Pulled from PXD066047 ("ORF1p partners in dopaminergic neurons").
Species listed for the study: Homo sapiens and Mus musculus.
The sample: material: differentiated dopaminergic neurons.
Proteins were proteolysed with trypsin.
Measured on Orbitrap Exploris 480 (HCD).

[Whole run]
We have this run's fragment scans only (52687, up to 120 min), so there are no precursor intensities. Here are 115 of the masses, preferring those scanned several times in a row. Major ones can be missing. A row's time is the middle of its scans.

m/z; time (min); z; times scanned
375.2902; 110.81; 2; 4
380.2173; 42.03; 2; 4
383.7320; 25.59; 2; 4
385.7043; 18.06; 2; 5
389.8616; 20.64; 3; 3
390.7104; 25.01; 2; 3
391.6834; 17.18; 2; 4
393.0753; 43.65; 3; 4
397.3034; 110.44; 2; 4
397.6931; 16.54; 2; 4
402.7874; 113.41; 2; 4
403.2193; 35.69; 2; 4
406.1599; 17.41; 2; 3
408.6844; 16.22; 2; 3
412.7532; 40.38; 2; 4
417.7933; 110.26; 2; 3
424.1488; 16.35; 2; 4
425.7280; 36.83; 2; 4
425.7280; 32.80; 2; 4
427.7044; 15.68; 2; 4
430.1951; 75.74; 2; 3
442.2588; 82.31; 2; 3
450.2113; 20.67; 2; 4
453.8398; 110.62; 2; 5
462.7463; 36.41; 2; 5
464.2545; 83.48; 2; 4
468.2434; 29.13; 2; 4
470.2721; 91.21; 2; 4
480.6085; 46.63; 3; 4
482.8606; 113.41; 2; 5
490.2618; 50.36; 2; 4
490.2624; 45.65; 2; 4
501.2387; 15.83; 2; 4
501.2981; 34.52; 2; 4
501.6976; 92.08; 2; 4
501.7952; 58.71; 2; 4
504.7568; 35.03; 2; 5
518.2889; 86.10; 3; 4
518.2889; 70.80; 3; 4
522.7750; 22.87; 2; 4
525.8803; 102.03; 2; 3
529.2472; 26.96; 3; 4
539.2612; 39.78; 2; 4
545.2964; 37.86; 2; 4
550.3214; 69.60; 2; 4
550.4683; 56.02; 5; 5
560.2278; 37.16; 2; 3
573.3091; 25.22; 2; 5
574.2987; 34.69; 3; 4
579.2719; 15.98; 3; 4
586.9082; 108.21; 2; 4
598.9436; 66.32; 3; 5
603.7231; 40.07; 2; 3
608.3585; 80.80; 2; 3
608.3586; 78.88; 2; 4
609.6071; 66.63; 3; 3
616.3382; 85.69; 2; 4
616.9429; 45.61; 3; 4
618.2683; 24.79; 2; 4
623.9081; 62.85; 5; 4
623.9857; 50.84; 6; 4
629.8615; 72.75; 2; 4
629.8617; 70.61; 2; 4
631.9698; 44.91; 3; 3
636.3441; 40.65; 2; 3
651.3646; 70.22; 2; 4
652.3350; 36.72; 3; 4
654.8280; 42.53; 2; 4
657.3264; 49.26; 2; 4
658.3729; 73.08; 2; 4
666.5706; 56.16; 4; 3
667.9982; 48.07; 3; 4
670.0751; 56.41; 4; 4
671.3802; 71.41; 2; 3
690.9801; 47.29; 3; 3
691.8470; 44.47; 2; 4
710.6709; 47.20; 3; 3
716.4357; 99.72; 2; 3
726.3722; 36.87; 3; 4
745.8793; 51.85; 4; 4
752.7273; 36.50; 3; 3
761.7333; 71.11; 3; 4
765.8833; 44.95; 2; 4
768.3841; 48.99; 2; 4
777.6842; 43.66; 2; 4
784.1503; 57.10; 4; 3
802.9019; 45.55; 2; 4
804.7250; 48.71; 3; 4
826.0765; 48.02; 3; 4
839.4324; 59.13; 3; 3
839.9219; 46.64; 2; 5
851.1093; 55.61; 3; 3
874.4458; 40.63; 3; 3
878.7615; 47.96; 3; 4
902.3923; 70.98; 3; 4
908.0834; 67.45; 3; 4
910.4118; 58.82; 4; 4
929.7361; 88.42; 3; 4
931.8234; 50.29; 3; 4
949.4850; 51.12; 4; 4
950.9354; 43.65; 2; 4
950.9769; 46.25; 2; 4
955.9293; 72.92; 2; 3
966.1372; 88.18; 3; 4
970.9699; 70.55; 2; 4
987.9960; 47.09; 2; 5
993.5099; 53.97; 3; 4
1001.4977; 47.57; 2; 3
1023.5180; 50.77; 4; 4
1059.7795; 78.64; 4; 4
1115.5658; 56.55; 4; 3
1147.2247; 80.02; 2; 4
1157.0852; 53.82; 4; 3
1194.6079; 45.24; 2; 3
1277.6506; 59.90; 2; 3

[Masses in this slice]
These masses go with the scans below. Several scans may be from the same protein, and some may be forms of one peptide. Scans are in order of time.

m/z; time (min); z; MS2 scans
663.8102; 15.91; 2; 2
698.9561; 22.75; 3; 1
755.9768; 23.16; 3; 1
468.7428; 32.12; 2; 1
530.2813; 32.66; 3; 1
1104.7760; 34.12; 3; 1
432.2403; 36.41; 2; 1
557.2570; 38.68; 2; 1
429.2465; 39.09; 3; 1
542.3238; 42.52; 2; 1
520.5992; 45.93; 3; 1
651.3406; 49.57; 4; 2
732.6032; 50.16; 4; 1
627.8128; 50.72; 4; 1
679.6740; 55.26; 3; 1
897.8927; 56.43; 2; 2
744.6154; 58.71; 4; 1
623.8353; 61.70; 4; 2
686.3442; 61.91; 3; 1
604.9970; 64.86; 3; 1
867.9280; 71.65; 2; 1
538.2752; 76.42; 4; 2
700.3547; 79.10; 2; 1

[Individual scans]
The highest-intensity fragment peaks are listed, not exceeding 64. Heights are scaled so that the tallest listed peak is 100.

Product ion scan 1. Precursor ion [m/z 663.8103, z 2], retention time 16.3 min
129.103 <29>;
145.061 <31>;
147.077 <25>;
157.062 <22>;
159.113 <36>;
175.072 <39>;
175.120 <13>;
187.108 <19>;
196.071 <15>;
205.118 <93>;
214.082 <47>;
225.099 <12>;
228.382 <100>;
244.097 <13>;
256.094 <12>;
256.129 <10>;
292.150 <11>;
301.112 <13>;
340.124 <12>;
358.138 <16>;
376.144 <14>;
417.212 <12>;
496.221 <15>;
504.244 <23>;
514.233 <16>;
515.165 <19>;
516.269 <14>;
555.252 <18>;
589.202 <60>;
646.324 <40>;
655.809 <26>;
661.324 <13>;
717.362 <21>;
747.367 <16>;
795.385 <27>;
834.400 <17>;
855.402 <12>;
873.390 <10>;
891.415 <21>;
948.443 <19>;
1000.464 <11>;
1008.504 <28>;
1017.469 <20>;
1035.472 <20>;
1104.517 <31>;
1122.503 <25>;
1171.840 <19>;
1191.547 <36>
Peak labels:
| m/z | ion |
|---|---|
| 145.061 | b2 |
| 147.077 | internal-SS-CO |
| 157.062 | internal-SS-H2O |
| 175.072 | internal-SS |
| 187.108 | y2-H2O |
| 205.118 | y2 |
| 214.082 | b3-H2O |
| 292.150 | y3 |
| 301.112 | b4-H2O |
| 358.138 | b5-H2O |
| 376.144 | b5 |
| 514.233 | b7-H2O |
| 747.367 | b9 |
| 795.385 | y9 |
| 834.400 | b10 |
| 891.415 | b11 |
| 948.443 | b12 |
| 1008.504 | y12 |
| 1017.469 | b13-H2O |
| 1035.472 | b13 |
| 1122.503 | b14 |
Likeliest peptide: GSSSGGVKSSGGSSSV
Assignment confidence: 99%
Also possible: n/a
Source protein: Keratin, type II cytoskeletal 1 (KRT1, P04264) (or a close relative), a common contaminant

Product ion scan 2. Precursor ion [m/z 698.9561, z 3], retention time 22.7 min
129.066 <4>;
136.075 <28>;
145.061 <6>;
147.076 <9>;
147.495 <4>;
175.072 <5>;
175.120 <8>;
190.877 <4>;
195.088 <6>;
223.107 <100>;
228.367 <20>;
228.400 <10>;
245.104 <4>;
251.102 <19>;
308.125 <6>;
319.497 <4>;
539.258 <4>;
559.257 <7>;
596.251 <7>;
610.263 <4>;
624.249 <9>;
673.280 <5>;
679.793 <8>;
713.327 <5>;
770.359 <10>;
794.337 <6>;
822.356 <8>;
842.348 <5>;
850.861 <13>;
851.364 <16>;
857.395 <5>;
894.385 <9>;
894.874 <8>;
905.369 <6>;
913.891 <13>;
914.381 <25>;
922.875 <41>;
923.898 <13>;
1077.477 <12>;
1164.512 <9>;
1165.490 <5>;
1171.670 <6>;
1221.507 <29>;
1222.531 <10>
Peak labels:
| m/z | ion |
|---|---|
| 136.075 | immonium Y |
| 145.061 | internal-GS |
| 147.076 | internal-SS-CO |
| 175.072 | internal-SS |
| 175.120 | y1 |
| 195.088 | internal-GH |
| 223.107 | a2 |
| 251.102 | b2 |
| 308.125 | b3 |
| 539.258 | y5 |
| 679.793 | y14++ |
| 713.327 | y7 |
| 770.359 | y8 |
| 822.356 | y19++ |
| 842.348 | y20-NH3++ |
| 850.861 | y20++ |
| 851.364 | y20++ isotope |
| 857.395 | y9 |
| 894.385 | y21++ |
| 913.891 | y22-H2O++ |
| 914.381 | y10 |
| 922.875 | y22++ |
| 1077.477 | y11 |
| 1164.512 | y12 |
| 1221.507 | y13 |
Likeliest peptide: SYGSGGGGGGHGSYGSGSSSGGYR
Assignment confidence: 99%
Also possible: n/a
Source protein: Keratin, type II cytoskeletal 1 (KRT1, P04264) (or a close relative), a common contaminant

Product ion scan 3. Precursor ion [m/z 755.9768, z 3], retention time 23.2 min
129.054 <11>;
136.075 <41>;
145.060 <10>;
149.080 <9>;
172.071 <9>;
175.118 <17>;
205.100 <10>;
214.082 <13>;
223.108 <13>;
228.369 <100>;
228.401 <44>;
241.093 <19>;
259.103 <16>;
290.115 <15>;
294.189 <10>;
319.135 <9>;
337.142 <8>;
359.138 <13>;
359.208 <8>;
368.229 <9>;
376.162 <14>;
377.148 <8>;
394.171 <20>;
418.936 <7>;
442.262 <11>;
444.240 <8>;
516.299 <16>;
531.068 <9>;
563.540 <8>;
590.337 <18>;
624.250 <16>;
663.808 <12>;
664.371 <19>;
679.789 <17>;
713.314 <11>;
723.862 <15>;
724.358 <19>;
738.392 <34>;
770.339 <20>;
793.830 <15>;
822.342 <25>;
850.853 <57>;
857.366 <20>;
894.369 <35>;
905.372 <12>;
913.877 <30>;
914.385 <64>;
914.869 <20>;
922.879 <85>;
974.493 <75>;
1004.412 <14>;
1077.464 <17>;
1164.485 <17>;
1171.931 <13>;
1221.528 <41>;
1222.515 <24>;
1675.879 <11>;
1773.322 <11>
Relative to scan 2, the neutral mass is about 171.06 Da heavier. Shared peaks include that scan's y7, y10, y11, y14++, y19++, y20++, y21++ and y22++.
Peak labels:
| m/z | ion |
|---|---|
| 136.075 | immonium Y |
| 145.060 | internal-GS |
| 172.071 | b3 |
| 175.118 | y1 |
| 241.093 | b4-H2O |
| 259.103 | b4 |
| 679.789 | y14++ |
| 713.314 | y7 |
| 770.339 | y8 |
| 793.830 | y18++ |
| 822.342 | y19++ |
| 850.853 | y20++ |
| 857.366 | y9 |
| 894.369 | y21++ |
| 913.877 | y22-H2O++ |
| 914.385 | y10 |
| 922.879 | y22++ |
| 1004.412 | y23++ |
| 1077.464 | y11 |
| 1164.485 | y12 |
Likeliest peptide: GGGSYGSGGGGGGHGSYGSGSSSGGYR
Assignment confidence: 99%
Also possible: n/a
Source protein: Keratin, type II cytoskeletal 1 (KRT1, P04264) (or a close relative), a common contaminant

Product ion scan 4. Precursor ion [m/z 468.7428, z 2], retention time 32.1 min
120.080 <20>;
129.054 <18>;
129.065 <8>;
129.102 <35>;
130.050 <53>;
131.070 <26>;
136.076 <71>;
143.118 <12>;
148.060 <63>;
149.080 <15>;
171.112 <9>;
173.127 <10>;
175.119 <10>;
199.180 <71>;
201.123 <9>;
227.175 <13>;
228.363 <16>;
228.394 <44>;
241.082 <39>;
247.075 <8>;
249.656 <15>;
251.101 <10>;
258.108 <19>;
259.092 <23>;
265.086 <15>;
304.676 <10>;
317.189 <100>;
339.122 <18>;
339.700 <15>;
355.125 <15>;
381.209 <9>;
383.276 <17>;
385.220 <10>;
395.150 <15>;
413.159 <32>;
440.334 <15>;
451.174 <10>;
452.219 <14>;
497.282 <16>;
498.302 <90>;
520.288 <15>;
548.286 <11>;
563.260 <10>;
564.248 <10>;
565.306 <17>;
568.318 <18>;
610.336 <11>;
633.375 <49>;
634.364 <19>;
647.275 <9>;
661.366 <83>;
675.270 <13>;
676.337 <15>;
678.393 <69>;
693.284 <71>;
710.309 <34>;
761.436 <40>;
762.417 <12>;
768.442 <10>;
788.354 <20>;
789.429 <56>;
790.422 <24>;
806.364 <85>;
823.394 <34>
Peak labels:
| m/z | ion |
|---|---|
| 130.050 | y1-H2O |
| 136.076 | immonium Y |
| 148.060 | y1 |
| 199.180 | a2 |
| 227.175 | b2 |
| 249.656 | b4++ |
| 258.108 | y2-H2O |
| 259.092 | y2-NH3 |
| 383.276 | b3 |
| 385.220 | internal-LRD |
| 498.302 | b4 |
| 548.286 | internal-LRDY |
| 563.260 | internal-RDYQ |
| 633.375 | a5 |
| 661.366 | b5 |
| 693.284 | y5-NH3 |
| 710.309 | y5 |
| 789.429 | b6 |
| 806.364 | y6-NH3 |
| 823.394 | y6 |
Likeliest peptide: LLRDYQE
Assignment confidence: 99%
Also possible: n/a
Source protein: Keratin, type II cytoskeletal 1 (KRT1, P04264) (or a close relative), a common contaminant

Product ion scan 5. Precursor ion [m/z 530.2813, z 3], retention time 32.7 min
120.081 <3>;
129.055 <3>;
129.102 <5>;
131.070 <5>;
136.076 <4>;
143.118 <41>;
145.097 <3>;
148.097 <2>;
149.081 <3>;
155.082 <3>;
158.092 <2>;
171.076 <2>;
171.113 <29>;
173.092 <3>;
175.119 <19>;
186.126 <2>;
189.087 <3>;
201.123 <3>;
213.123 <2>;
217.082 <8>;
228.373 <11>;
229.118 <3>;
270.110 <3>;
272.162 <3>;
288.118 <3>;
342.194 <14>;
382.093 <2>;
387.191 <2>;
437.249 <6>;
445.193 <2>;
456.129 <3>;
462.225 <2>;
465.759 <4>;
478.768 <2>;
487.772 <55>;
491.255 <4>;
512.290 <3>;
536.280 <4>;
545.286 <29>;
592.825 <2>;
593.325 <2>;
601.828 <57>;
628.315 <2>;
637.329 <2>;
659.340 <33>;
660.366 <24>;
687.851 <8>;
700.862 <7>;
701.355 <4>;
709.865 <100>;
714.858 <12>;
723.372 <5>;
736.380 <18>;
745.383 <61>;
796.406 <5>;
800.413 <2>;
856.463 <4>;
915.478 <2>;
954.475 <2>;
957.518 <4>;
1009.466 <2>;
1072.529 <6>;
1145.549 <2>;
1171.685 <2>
Peak labels:
| m/z | ion |
|---|---|
| 143.118 | a2 |
| 145.097 | internal-AT-CO |
| 155.082 | internal-AT-H2O |
| 158.092 | y1-NH3 |
| 171.076 | internal-ST-H2O |
| 171.113 | b2 |
| 173.092 | internal-AT |
| 175.119 | y1 |
| 189.087 | internal-ST |
| 201.123 | internal-TV |
| 217.082 | internal-TD |
| 229.118 | internal-DL |
| 270.110 | internal-ATD-H2O |
| 272.162 | b3 |
| 288.118 | internal-ATD |
| 387.191 | b4 |
| 437.249 | y8++ |
| 445.193 | internal-TDLD |
| 478.768 | y9-H2O++ |
| 487.772 | y9++ |
| 536.280 | y10-H2O++ |
| 545.286 | y10++ |
| 592.825 | y11-H2O++ |
| 593.325 | y11-H2O++ isotope |
| 601.828 | y11++ |
| 659.340 | y12++ |
| 660.366 | y6 |
| 700.862 | y13-H2O++ |
| 701.355 | y13-NH3++ |
| 709.865 | y13++ |
| 736.380 | y14-H2O++ |
| 745.383 | y14++ |
| 856.463 | y8-NH3 |
| 957.518 | y9-NH3 |
| 1072.529 | y10-NH3 |
Likeliest peptide: VATDLDTGRPSTTVR
Assignment confidence: 99%
Also possible: n/a
Source protein: Desmoglein-1 (DSG1, Q02413), a common contaminant

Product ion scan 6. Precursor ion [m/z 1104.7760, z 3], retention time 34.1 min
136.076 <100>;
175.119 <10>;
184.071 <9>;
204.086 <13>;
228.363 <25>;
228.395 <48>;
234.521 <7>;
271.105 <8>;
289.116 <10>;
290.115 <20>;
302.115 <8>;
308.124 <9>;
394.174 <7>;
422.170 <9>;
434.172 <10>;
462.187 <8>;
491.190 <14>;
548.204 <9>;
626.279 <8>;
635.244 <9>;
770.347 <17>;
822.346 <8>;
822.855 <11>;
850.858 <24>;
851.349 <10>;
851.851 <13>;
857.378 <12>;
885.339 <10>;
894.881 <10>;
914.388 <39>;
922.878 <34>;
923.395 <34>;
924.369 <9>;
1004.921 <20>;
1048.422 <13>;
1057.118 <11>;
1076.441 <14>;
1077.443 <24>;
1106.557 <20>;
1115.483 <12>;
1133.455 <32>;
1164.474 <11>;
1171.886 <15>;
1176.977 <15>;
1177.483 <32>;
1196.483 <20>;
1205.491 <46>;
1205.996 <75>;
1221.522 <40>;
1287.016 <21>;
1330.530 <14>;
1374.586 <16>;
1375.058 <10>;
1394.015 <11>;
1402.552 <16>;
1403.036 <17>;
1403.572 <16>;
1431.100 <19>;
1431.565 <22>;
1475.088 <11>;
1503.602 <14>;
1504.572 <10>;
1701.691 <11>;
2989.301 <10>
Against scan 3, the neutral mass is about 1046.40 Da heavier. The peaks in common include that scan's y8, y9, y10, y11, y12, y19++, y20++ and y22++.
Peak labels:
| m/z | ion |
|---|---|
| 136.076 | immonium Y |
| 175.119 | y1 |
| 289.116 | internal-SGGS |
| 290.115 | b3-H2O |
| 308.124 | b3 |
| 434.172 | b5-H2O |
| 491.190 | b6-H2O |
| 548.204 | b7-H2O |
| 626.279 | y6 |
| 635.244 | b8-H2O |
| 770.347 | y8 |
| 822.346 | y19++ |
| 822.855 | y19++ isotope |
| 850.858 | y20++ |
| 857.378 | y9 |
| 885.339 | b10-H2O |
| 914.388 | y10 |
| 922.878 | y22++ |
| 1076.441 | y25++ |
| 1077.443 | y11 |
| 1133.455 | y27++ |
| 1164.474 | y12 |
| 1176.977 | y28++ |
| 1177.483 | y28++ isotope |
| 1196.483 | y29-H2O++ |
| 1205.491 | y29++ |
| 1205.996 | y29++ isotope |
| 1221.522 | y13 |
| 1287.016 | y30++ |
| 1330.530 | y31++ |
| 1402.552 | y33++ |
| 1431.100 | y34++ |
Likeliest peptide: GSYGSGGSSYGSGGGSYGSGGGGGGHGSYGSGSSSGGYR
Assignment confidence: 99%
Also possible: n/a
Source protein: Keratin, type II cytoskeletal 1 (KRT1, P04264) (or a close relative), a common contaminant

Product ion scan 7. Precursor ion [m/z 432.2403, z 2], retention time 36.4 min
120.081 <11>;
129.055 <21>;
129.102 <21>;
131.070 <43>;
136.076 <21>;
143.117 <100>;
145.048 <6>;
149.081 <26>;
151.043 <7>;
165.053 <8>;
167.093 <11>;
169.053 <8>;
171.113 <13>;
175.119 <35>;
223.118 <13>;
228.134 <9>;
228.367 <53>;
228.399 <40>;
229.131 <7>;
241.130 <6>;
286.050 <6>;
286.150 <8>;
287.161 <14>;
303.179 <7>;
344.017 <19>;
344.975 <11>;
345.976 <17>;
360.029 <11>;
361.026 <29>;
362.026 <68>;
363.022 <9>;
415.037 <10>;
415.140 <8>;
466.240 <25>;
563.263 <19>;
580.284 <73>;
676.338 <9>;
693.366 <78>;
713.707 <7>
Peak labels:
| m/z | ion |
|---|---|
| 136.076 | immonium Y |
| 143.117 | a2 |
| 171.113 | b2 |
| 175.119 | y1 |
| 228.134 | internal-IN |
| 286.150 | y2-NH3 |
| 303.179 | y2 |
| 466.240 | y3 |
| 563.263 | y4-NH3 |
| 580.284 | y4 |
| 676.338 | y5-NH3 |
| 693.366 | y5 |
Likeliest peptide: GIINYQR
Assignment confidence: 99%
Also possible: n/a
Source protein: Keratin, type II cytoskeletal 1 (KRT1, P04264) (or a close relative), a common contaminant

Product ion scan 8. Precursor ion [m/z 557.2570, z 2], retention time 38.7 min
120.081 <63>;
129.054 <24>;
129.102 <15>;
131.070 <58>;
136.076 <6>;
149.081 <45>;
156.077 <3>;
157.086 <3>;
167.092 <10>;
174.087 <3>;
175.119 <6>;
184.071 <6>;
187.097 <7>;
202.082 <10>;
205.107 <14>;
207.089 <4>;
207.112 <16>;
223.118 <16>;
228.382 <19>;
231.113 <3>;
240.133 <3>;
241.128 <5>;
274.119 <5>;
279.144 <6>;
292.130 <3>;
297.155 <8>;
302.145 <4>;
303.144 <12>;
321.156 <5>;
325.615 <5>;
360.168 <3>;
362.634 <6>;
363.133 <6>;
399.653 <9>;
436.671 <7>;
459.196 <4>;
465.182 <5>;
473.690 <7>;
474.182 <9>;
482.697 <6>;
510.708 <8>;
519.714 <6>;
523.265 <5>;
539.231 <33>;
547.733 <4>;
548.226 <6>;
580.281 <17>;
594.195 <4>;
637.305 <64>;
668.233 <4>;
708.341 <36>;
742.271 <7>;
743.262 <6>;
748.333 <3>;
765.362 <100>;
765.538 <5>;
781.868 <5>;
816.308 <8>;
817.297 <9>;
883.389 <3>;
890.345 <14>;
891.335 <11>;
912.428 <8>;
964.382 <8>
Peak labels:
| m/z | ion |
|---|---|
| 120.081 | immonium F |
| 174.087 | a3 |
| 175.119 | y1 |
| 184.071 | b3-H2O |
| 202.082 | b3 |
| 274.119 | internal-GSF-H2O |
| 292.130 | internal-GSF |
| 302.145 | y3-NH3 |
| 459.196 | b6-H2O |
| 523.265 | y5 |
| 580.281 | y6 |
| 637.305 | y7 |
| 708.341 | y8 |
| 748.333 | y9-NH3 |
| 765.362 | y9 |
| 912.428 | y10 |
Likeliest peptide: GGSFGAGGGFGSR
Assignment confidence: 99%
Also possible: n/a
Source protein: Keratin, type II cytoskeletal 1 (KRT1, P04264) (or a close relative), a common contaminant

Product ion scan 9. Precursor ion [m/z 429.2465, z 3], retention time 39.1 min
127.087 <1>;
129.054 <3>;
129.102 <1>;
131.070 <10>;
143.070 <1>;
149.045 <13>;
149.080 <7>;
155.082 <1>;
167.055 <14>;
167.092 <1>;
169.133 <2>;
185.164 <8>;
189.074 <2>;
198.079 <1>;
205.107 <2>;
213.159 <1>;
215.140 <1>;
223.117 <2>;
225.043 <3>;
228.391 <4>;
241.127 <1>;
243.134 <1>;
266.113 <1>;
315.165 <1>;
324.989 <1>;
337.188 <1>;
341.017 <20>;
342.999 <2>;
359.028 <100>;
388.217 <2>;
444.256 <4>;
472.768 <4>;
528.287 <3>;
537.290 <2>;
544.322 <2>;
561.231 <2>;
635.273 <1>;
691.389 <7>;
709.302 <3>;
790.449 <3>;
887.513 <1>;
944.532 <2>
Peak labels:
| m/z | ion |
|---|---|
| 129.102 | y1-H2O |
| 185.164 | a2 |
| 213.159 | b2 |
| 337.188 | y6-H2O++ |
| 388.217 | y4 |
| 444.256 | y8++ |
| 472.768 | y9++ |
| 528.287 | y10-H2O++ |
| 537.290 | y10++ |
| 544.322 | y5 |
| 691.389 | y6 |
| 790.449 | y7 |
| 887.513 | y8 |
| 944.532 | y9 |
Likeliest peptide: VIEGPVFRPGSK
Assignment confidence: 99%
Also possible: n/a
Source protein: Desmoglein-1 (DSG1, Q02413), a common contaminant

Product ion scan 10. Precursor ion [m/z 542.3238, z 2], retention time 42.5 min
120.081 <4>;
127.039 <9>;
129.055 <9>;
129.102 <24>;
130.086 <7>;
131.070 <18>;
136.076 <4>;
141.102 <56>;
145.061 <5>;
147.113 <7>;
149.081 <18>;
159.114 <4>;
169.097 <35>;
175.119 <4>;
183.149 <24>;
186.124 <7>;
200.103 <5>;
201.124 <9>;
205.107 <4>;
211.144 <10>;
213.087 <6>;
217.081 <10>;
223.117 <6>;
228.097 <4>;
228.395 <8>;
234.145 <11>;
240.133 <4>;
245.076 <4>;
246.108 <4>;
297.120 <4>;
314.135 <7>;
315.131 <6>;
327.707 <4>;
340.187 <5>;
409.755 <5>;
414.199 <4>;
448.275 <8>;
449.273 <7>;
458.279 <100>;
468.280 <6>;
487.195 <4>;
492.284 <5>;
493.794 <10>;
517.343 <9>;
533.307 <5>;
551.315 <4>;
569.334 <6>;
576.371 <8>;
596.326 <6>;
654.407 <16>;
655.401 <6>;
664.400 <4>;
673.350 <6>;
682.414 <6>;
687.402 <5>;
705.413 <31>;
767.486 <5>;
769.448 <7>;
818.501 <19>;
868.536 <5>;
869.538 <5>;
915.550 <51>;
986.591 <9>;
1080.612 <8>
Peak labels:
| m/z | ion |
|---|---|
| 129.102 | y1-H2O |
| 130.086 | y1-NH3 |
| 141.102 | a2 |
| 147.113 | y1 |
| 169.097 | b2 |
| 183.149 | internal-PI-CO |
| 201.124 | internal-IS |
| 211.144 | internal-PI |
| 234.145 | y2 |
| 340.187 | internal-PIE |
| 409.755 | y7++ |
| 448.275 | y4 |
| 449.273 | y8-H2O++ |
| 458.279 | y8++ |
| 468.280 | internal-PIEK |
| 493.794 | y9++ |
| 576.371 | y5 |
| 682.414 | internal-PIEKTI |
| 687.402 | y6-H2O |
| 705.413 | y6 |
| 818.501 | y7 |
| 915.550 | y8 |
| 986.591 | y9 |
Likeliest peptide: PAPIEKTISK
Assignment confidence: 99%
Also possible: n/a

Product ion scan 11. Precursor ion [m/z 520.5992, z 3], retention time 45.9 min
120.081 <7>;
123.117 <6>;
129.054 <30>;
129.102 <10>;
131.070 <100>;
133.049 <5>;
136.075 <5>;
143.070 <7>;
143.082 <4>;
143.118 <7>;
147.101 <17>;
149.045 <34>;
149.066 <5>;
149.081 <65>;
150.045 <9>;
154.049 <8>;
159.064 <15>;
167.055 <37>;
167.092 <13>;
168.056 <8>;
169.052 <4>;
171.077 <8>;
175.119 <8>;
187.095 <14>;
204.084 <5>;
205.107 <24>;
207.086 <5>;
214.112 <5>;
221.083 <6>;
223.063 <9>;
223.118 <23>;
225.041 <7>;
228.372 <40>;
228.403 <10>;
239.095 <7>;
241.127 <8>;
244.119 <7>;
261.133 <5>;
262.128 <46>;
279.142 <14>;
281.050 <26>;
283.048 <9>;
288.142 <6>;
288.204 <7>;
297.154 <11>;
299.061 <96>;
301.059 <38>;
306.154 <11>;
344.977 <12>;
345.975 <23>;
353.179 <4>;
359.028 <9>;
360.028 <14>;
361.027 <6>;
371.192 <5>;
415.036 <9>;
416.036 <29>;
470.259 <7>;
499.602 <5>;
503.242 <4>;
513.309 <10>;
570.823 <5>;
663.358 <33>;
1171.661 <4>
Peak labels:
| m/z | ion |
|---|---|
| 171.077 | b2-CH4SO |
| 175.119 | y1 |
| 288.204 | y2 |
| 513.309 | y8++ |
| 570.823 | y9++ |
| 663.358 | y11++ |
Likeliest peptide: SM[Oxidation]GQDLERPLELR
Assignment confidence: 65%
Also possible: another sequence or form (confidence 35%)
Source protein: Desmoglein-1 (DSG1, Q02413), a common contaminant, if the peptide is right

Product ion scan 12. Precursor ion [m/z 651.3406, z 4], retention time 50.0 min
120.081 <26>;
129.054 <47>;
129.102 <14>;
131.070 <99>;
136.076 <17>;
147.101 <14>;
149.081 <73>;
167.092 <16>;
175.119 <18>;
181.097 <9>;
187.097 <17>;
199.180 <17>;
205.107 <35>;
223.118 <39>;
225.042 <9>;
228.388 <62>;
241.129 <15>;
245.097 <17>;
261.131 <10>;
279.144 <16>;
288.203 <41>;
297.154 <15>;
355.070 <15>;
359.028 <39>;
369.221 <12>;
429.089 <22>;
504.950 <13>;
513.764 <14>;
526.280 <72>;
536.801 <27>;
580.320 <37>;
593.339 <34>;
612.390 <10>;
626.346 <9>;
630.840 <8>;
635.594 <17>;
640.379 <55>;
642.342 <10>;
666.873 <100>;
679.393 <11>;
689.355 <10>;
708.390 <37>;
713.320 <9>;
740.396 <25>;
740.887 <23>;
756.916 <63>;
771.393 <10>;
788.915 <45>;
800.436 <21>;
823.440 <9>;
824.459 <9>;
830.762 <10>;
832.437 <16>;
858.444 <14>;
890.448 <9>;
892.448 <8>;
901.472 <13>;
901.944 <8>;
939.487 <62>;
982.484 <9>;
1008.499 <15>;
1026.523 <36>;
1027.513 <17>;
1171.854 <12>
Peak labels:
| m/z | ion |
|---|---|
| 120.081 | immonium F |
| 175.119 | y1 |
| 199.180 | a2 |
| 288.203 | y2 |
| 369.221 | b6++ |
| 513.764 | b9++ |
| 526.280 | y13+++ |
| 536.801 | y9++ |
| 593.339 | y10++ |
| 640.379 | b5 |
| 666.873 | y11++ |
| 689.355 | y6 |
| 708.390 | y12-CH4SO++ |
| 740.396 | y12++ |
| 756.916 | y13-CH4SO++ |
| 788.915 | y13++ |
| 800.436 | y14-CH4SO++ |
| 824.459 | b7 |
| 832.437 | y14++ |
| 939.487 | b8 |
| 1008.499 | b9-H2O |
| 1026.523 | b9 |
Likeliest peptide: IIRQEPSDSPM[Oxidation]FIINRNTGEIR
Assignment confidence: 99%
Also possible: n/a
Source protein: Desmoglein-1 (DSG1, Q02413), a common contaminant

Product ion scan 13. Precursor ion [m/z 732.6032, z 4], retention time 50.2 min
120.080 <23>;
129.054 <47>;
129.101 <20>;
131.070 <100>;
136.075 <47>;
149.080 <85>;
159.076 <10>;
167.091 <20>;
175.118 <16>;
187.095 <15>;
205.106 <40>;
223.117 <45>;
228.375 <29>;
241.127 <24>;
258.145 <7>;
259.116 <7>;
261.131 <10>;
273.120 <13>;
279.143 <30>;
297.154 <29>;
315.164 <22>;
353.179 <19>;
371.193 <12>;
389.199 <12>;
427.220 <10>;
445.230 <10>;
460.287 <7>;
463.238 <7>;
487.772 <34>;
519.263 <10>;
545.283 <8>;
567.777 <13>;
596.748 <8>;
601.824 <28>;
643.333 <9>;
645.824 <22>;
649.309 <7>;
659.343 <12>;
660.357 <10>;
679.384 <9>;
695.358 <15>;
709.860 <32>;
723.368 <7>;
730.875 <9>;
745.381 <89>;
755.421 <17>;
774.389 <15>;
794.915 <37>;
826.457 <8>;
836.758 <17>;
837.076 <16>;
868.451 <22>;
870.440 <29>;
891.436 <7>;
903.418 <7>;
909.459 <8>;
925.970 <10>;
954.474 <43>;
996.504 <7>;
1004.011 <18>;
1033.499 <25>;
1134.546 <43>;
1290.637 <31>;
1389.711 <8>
Relative to scan 5, this peptide measures about 1338.56 Da heavier. Recurring here: scan 5's y1, y6, y9++, y10++, y11++, y12++, y13++ and y14++.
Peak labels:
| m/z | ion |
|---|---|
| 120.080 | immonium F |
| 159.076 | b2 |
| 175.118 | y1 |
| 273.120 | b3 |
| 389.199 | internal-STTV |
| 487.772 | y9++ |
| 545.283 | y10++ |
| 596.748 | b12++ |
| 601.824 | y11++ |
| 643.333 | y6-NH3 |
| 659.343 | y12++ |
| 660.357 | y6 |
| 709.860 | y13++ |
| 745.381 | y14++ |
| 794.915 | y15++ |
| 836.758 | y24+++ |
| 868.451 | y16++ |
| 925.970 | y17++ |
| 954.474 | y18++ |
| 1004.011 | y19++ |
Likeliest peptide: TGNM[Oxidation]GSNDKVGDFVATDLDTGRPSTTVR
Assignment confidence: 99%
Also possible: n/a
Source protein: Desmoglein-1 (DSG1, Q02413), a common contaminant

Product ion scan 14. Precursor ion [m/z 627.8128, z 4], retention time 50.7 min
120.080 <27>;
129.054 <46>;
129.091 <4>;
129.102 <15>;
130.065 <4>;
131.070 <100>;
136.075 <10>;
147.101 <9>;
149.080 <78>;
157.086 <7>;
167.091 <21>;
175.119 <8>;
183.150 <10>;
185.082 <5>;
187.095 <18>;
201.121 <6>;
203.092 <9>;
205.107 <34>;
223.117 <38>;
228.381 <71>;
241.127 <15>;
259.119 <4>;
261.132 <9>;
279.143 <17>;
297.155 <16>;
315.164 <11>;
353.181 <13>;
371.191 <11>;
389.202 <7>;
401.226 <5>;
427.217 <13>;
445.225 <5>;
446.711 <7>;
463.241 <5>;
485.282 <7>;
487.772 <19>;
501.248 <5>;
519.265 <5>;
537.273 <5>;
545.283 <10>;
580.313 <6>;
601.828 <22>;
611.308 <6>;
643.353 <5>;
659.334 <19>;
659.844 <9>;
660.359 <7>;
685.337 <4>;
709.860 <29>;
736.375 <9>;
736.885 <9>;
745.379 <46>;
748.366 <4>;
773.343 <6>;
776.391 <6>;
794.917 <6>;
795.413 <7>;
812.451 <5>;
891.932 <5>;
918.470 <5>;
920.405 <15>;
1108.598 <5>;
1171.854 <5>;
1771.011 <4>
Against scan 5, the neutral mass is about 919.40 Da heavier. The peaks in common include scan 5's y1, y6, y9++, y10++, y11++, y12++, y13++ and y14++.
Peak labels:
| m/z | ion |
|---|---|
| 120.080 | immonium F |
| 175.119 | y1 |
| 389.202 | internal-STTV |
| 487.772 | y9++ |
| 545.283 | y10++ |
| 601.828 | y11++ |
| 659.334 | y12++ |
| 660.359 | y6 |
| 709.860 | y13++ |
| 736.375 | y14-H2O++ |
| 745.379 | y14++ |
| 773.343 | b8 |
| 794.917 | y15++ |
| 795.413 | y15++ isotope |
| 920.405 | b9 |
Likeliest peptide: GSNDKVGDFVATDLDTGRPSTTVR
Assignment confidence: 90%
Also possible: n/a
Source protein: Desmoglein-1 (DSG1, Q02413), a common contaminant

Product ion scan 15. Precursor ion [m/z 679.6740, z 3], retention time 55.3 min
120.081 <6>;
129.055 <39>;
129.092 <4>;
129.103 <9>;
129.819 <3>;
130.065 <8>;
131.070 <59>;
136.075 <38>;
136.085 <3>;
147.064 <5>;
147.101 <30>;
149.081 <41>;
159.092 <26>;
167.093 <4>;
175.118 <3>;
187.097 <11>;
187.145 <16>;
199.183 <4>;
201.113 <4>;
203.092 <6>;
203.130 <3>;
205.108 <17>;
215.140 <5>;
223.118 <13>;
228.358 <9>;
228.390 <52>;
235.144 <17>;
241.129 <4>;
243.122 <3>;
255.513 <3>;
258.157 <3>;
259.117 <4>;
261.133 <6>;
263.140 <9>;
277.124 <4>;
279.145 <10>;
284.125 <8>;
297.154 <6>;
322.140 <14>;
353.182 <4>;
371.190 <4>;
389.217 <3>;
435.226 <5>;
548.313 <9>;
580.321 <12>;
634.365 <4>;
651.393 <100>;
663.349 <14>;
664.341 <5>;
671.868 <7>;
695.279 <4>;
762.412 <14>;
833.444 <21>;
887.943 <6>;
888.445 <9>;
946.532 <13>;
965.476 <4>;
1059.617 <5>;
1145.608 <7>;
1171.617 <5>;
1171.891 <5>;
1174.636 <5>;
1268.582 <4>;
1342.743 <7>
Peak labels:
| m/z | ion |
|---|---|
| 129.103 | y1-H2O |
| 136.075 | immonium Y |
| 235.144 | a2 |
| 263.140 | b2 |
| 284.125 | internal-PAD |
| 548.313 | y5 |
| 663.349 | y6 |
| 671.868 | y13++ |
| 695.279 | b6 |
| 762.412 | y7 |
| 833.444 | y8 |
| 887.943 | y17++ |
| 888.445 | y17++ isotope |
| 946.532 | y9 |
| 1059.617 | y10 |
| 1174.636 | y11 |
| 1342.743 | y13 |
Likeliest peptide: YVM[Oxidation]GNNPADLLAVDSRTGK
Assignment confidence: 99%
Also possible: n/a
Source protein: Desmoglein-1 (DSG1, Q02413), a common contaminant

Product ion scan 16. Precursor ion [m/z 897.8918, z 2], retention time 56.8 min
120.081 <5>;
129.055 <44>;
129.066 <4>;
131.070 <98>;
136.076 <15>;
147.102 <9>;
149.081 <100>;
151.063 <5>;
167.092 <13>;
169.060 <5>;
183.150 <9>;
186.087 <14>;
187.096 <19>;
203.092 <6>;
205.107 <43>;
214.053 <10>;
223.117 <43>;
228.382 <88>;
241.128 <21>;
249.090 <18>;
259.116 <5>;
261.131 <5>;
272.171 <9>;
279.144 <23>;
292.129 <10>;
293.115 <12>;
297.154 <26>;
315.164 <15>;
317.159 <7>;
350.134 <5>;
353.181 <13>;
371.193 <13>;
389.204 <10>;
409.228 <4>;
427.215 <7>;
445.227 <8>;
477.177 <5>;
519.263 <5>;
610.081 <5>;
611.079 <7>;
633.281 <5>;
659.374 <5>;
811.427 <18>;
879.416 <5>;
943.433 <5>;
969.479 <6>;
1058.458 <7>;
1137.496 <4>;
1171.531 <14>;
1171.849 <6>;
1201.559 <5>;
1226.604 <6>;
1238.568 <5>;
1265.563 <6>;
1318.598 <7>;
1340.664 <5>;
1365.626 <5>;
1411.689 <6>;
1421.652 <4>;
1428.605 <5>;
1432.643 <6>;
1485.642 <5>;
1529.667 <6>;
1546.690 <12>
Peak labels:
| m/z | ion |
|---|---|
| 120.081 | immonium F |
| 136.076 | immonium Y |
| 249.090 | b2 |
| 292.129 | y2-H2O |
| 293.115 | y2-NH3 |
| 350.134 | y3-NH3 |
| 477.177 | b4 |
| 633.281 | b10++ |
| 943.433 | y7 |
| 1058.458 | y8 |
| 1137.496 | b9 |
| 1171.531 | y9 |
| 1201.559 | b10-CH4SO |
| 1265.563 | b10 |
| 1318.598 | y10 |
| 1428.605 | b11 |
| 1432.643 | y11 |
| 1485.642 | b12 |
| 1529.667 | y12-NH3 |
| 1546.690 | y12 |
Likeliest peptide: TM[Oxidation]NNFLDREQYGQY
Assignment confidence: 99%
Also possible: n/a
Source protein: Desmoglein-1 (DSG1, Q02413), a common contaminant

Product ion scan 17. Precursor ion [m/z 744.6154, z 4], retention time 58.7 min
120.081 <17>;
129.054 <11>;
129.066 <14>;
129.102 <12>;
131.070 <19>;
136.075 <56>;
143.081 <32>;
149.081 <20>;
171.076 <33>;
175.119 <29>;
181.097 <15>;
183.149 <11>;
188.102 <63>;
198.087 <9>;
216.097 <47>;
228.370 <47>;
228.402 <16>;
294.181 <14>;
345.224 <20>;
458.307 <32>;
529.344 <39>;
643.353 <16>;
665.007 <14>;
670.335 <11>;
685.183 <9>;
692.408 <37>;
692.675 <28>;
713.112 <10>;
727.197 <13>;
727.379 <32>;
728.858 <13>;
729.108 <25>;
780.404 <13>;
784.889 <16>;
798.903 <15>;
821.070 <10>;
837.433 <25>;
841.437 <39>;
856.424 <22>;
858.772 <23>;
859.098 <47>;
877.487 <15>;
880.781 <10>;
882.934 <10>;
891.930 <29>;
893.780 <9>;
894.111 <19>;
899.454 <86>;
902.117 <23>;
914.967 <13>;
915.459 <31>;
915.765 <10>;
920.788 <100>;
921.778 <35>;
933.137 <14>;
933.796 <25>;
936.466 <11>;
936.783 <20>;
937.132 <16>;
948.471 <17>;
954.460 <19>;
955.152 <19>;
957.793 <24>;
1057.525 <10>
Peak labels:
| m/z | ion |
|---|---|
| 120.081 | immonium F |
| 136.075 | immonium Y |
| 175.119 | y1 |
| 188.102 | a2 |
| 198.087 | b2-H2O |
| 216.097 | b2 |
| 345.224 | y3 |
| 458.307 | y4 |
| 529.344 | y5 |
| 692.408 | y6 |
| 727.379 | y12++ |
| 784.889 | y13++ |
| 821.070 | y20+++ |
| 841.437 | y14++ |
| 858.772 | y21+++ |
| 877.487 | y8 |
| 914.967 | y15++ |
| 920.788 | y23+++ |
Likeliest peptide: NTGEIRTM[Oxidation]NNFLDREQYGQYALAVR
Assignment confidence: 99%
Also possible: n/a
Source protein: Desmoglein-1 (DSG1, Q02413), a common contaminant

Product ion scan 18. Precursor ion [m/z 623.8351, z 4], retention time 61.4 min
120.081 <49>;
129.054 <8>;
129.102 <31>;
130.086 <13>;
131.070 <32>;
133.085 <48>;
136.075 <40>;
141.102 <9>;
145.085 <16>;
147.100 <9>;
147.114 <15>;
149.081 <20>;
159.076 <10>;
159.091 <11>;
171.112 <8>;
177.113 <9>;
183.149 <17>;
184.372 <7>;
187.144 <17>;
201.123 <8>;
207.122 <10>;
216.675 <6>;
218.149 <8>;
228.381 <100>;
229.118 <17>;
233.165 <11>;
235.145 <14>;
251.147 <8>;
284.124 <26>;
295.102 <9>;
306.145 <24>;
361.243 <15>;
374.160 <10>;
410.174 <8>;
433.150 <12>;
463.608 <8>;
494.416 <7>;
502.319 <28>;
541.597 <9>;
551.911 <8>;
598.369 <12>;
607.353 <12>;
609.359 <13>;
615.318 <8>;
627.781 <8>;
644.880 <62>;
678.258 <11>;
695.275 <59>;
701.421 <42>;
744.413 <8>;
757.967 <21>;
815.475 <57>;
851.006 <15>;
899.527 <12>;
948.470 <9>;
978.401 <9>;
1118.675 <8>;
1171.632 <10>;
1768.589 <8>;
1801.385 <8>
Relative to scan 15, the neutral mass is about 455.31 Da heavier. Shared peaks include that scan's b6. Shifted by that mass, divided by the ion's charge: scan 15's y6 to 1118.675 (y10 here), y13++ to 899.527 (y17++ here).
Peak labels:
| m/z | ion |
|---|---|
| 129.102 | y1-H2O |
| 130.086 | y1-NH3 |
| 136.075 | immonium Y |
| 147.114 | y1 |
| 235.145 | a2 |
| 284.124 | internal-PAD |
| 361.243 | y3 |
| 410.174 | b3 |
| 433.150 | internal-M[Oxidation]GNN |
| 502.319 | y9++ |
| 609.359 | y11++ |
| 644.880 | y12++ |
| 678.258 | b6-NH3 |
| 695.275 | b6 |
| 701.421 | y13++ |
| 757.967 | y14++ |
| 815.475 | y15++ |
| 851.006 | y16++ |
| 899.527 | y17++ |
| 978.401 | b9 |
| 1118.675 | y10 |
Likeliest peptide: YVM[Oxidation]GNNPADLLAVDSRTGKLTLK
Assignment confidence: 99%
Also possible: n/a
Source protein: Desmoglein-1 (DSG1, Q02413), a common contaminant

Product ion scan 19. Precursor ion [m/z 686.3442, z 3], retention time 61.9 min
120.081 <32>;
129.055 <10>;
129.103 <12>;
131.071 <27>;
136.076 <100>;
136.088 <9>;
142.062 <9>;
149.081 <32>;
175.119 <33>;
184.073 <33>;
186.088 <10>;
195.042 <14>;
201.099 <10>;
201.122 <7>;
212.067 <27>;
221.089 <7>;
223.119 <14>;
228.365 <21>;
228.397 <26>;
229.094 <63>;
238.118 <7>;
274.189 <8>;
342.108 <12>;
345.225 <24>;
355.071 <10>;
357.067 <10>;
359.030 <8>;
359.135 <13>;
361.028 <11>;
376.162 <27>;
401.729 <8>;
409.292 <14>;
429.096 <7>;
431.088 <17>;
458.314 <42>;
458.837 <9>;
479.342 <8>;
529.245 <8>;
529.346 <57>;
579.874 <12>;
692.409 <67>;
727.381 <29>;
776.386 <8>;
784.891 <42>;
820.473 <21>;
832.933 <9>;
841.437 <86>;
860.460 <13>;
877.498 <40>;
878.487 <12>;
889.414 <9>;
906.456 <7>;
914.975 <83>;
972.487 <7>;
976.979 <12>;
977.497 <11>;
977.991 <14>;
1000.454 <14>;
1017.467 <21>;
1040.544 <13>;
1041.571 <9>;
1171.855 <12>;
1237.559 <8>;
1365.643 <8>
Compared with scan 17, this peptide measures about 918.42 Da lighter. Recurring here: scan 17's y4, y5, y6, y8, y12++, y13++, y14++ and y15++.
Peak labels:
| m/z | ion |
|---|---|
| 120.081 | immonium F |
| 136.076 | immonium Y |
| 175.119 | y1 |
| 186.088 | internal-GQ |
| 201.099 | a2 |
| 212.067 | b2-NH3 |
| 229.094 | b2 |
| 274.189 | y2 |
| 345.225 | y3 |
| 359.135 | b3-NH3 |
| 376.162 | b3 |
| 458.314 | y4 |
| 529.346 | y5 |
| 692.409 | y6 |
| 727.381 | y12++ |
| 776.386 | y13-NH3++ |
| 784.891 | y13++ |
| 820.473 | y7 |
| 832.933 | y14-NH3++ |
| 841.437 | y14++ |
| 860.460 | y8-NH3 |
| 877.498 | y8 |
| 889.414 | b7 |
| 906.456 | y15-NH3++ |
| 914.975 | y15++ |
| 1000.454 | b8-NH3 |
| 1017.467 | b8 |
| 1040.544 | y9 |
| 1237.559 | b10 |
| 1365.643 | b11 |
Likeliest peptide: NNFLDREQYGQYALAVR
Assignment confidence: 99%
Also possible: n/a
Source protein: Desmoglein-1 (DSG1, Q02413), a common contaminant

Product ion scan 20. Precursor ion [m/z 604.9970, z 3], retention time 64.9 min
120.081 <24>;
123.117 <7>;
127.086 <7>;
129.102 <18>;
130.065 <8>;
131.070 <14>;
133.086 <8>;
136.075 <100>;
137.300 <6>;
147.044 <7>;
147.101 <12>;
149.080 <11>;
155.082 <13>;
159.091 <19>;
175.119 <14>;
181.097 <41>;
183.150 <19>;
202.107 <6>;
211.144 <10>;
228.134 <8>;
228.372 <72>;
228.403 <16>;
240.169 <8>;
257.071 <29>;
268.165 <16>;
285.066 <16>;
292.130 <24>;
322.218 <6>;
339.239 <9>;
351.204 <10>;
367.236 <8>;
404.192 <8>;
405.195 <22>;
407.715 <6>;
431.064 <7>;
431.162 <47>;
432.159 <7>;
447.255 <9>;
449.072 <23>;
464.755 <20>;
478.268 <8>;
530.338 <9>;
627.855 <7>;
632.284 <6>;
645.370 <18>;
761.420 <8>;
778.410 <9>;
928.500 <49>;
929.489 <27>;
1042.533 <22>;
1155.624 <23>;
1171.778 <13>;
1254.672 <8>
Peak labels:
| m/z | ion |
|---|---|
| 136.075 | immonium Y |
| 159.091 | immonium W |
| 175.119 | y1 |
| 268.165 | internal-GPI |
| 292.130 | b2 |
| 367.236 | internal-GPIV |
| 407.715 | y6-NH3++ |
| 464.755 | y7++ |
| 530.338 | y4 |
| 627.855 | y10++ |
| 645.370 | y5 |
| 761.420 | y13++ |
| 928.500 | y7 |
| 1042.533 | y8 |
| 1155.624 | y9 |
| 1254.672 | y10 |
Likeliest peptide: YQGPIVLNPWDQVKR
Assignment confidence: 99%
Also possible: n/a
Source protein: Alpha-S2-casein (CSN1S2, P02663, Bos taurus), a common contaminant

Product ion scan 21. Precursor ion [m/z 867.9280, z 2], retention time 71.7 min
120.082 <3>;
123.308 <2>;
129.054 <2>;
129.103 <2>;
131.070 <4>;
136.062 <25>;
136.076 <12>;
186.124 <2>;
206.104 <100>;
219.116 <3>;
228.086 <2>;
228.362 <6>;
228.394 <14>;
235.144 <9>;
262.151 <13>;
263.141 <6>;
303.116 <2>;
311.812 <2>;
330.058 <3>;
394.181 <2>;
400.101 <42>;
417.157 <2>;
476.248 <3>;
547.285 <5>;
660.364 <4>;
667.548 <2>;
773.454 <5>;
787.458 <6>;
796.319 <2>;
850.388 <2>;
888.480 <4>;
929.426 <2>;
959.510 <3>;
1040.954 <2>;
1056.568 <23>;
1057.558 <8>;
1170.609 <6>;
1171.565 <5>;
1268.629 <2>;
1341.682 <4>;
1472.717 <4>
Peak labels:
| m/z | ion |
|---|---|
| 136.076 | immonium Y |
| 235.144 | a2 |
| 262.151 | y2 |
| 263.141 | b2 |
| 394.181 | b3 |
| 417.157 | internal-MGNN |
| 476.248 | y4 |
| 547.285 | y5 |
| 660.364 | y6 |
| 773.454 | y7 |
| 888.480 | y8 |
| 959.510 | y9 |
| 1056.568 | y10 |
| 1170.609 | y11 |
| 1341.682 | y13 |
| 1472.717 | y14 |
Likeliest peptide: YVMGNNPADLLAVDSR
Assignment confidence: 99%
Also possible: n/a
Source protein: Desmoglein-1 (DSG1, Q02413), a common contaminant

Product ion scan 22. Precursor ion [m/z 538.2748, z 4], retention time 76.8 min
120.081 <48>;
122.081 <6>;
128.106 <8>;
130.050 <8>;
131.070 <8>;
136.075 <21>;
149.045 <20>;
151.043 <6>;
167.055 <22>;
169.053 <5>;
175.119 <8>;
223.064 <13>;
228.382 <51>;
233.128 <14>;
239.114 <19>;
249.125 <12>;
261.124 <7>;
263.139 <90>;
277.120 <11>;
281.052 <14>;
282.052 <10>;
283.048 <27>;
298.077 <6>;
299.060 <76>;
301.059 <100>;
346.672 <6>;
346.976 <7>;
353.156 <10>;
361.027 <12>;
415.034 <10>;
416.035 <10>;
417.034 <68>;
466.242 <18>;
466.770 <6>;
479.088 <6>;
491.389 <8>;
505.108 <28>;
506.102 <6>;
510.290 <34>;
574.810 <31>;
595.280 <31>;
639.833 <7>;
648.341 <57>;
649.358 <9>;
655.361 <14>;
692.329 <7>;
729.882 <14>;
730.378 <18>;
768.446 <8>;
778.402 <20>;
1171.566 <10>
Peak labels:
| m/z | ion |
|---|---|
| 120.081 | immonium F |
| 136.075 | immonium Y |
| 175.119 | y1 |
| 239.114 | b2 |
| 346.672 | b6++ |
| 353.156 | b3 |
| 466.242 | b4 |
| 466.770 | y7++ |
| 510.290 | y8++ |
| 574.810 | y9++ |
| 595.280 | b5 |
| 639.833 | y10-NH3++ |
| 648.341 | y10++ |
| 655.361 | y5-NH3 |
| 692.329 | b6 |
| 729.882 | y11++ |
| 730.378 | y11++ isotope |
| 768.446 | y6-NH3 |
| 778.402 | y12++ |
Likeliest peptide: THNLEPYFESFINNLRR
Assignment confidence: 99%
Also possible: n/a
Source protein: Keratin, type II cytoskeletal 1 (KRT1, P04264) (or a close relative), a common contaminant

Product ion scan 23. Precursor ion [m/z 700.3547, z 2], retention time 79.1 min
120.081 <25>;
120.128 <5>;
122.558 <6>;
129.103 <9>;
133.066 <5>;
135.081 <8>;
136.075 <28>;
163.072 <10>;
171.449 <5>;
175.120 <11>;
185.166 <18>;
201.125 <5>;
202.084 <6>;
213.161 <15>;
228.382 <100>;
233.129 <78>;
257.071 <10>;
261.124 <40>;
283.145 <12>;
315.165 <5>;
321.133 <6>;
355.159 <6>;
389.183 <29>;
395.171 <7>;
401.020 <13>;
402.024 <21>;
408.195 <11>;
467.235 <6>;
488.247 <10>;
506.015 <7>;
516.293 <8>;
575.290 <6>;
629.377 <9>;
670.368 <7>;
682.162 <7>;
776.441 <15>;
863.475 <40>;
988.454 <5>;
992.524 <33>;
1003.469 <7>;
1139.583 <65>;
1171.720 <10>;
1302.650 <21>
Peak labels:
| m/z | ion |
|---|---|
| 120.081 | immonium F |
| 136.075 | immonium Y |
| 175.120 | y1 |
| 233.129 | a2 |
| 261.124 | b2 |
| 408.195 | b3 |
| 488.247 | y8-NH3++ |
| 516.293 | y4 |
| 629.377 | y5 |
| 776.441 | y6 |
| 863.475 | y7 |
| 992.524 | y8 |
| 1139.583 | y9 |
| 1302.650 | y10 |
Likeliest peptide: PYFESFINNLR
Assignment confidence: 99%
Also possible: n/a
Source protein: Keratin, type II cytoskeletal 1 (KRT1, P04264) (or a close relative), a common contaminant

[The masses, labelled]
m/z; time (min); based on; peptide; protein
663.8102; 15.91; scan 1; GSSSGGVKSSGGSSSV; KRT1 (or a close relative), a contaminant
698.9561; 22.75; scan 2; SYGSGGGGGGHGSYGSGSSSGGYR; KRT1 (or a close relative), a contaminant
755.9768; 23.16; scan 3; GGGSYGSGGGGGGHGSYGSGSSSGGYR; KRT1 (or a close relative), a contaminant
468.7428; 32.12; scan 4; LLRDYQE; KRT1 (or a close relative), a contaminant
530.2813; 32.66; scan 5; VATDLDTGRPSTTVR; DSG1, a contaminant
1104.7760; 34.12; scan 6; GSYGSGGSSYGSGGGSYGSGGGGGGHGSYGSGSSSGGYR; KRT1 (or a close relative), a contaminant
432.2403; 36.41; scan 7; GIINYQR; KRT1 (or a close relative), a contaminant
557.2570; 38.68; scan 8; GGSFGAGGGFGSR; KRT1 (or a close relative), a contaminant
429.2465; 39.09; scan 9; VIEGPVFRPGSK; DSG1, a contaminant
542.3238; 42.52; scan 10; PAPIEKTISK; -
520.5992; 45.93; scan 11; SM[Oxidation]GQDLERPLELR (uncertain); DSG1, a contaminant, if the peptide is right
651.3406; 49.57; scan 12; IIRQEPSDSPM[Oxidation]FIINRNTGEIR; DSG1, a contaminant
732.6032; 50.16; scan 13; TGNM[Oxidation]GSNDKVGDFVATDLDTGRPSTTVR; DSG1, a contaminant
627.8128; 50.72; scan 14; GSNDKVGDFVATDLDTGRPSTTVR; DSG1, a contaminant
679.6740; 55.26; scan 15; YVM[Oxidation]GNNPADLLAVDSRTGK; DSG1, a contaminant
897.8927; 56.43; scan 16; TM[Oxidation]NNFLDREQYGQY; DSG1, a contaminant
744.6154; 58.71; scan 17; NTGEIRTM[Oxidation]NNFLDREQYGQYALAVR; DSG1, a contaminant
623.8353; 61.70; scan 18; YVM[Oxidation]GNNPADLLAVDSRTGKLTLK; DSG1, a contaminant
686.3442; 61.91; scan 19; NNFLDREQYGQYALAVR; DSG1, a contaminant
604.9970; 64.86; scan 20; YQGPIVLNPWDQVKR; CSN1S2 of Bos taurus, a contaminant
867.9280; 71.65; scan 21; YVMGNNPADLLAVDSR; DSG1, a contaminant
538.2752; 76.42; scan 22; THNLEPYFESFINNLRR; KRT1 (or a close relative), a contaminant
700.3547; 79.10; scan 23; PYFESFINNLR; KRT1 (or a close relative), a contaminant

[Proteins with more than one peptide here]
- Scans 1, 2, 3, 4, 6, 7, 8, 22 and 23: 9 peptides of Keratin, type II cytoskeletal 1 (KRT1, P04264), a common contaminant. These scans cover residues 23-29, 53-65, 224-240, 461-467, 550-588 and 617-632 of its 644 residues. 1 of the peptides could also come from a close relative.
- Scans 5, 9, 12, 13, 14, 15, 16, 17, 18, 19 and 21: 11 peptides of Desmoglein-1 (DSG1, Q02413), a common contaminant. These scans cover residues 198-238, 379-390 and 395-445 of its 1049 residues. Scan 11 may belong here too.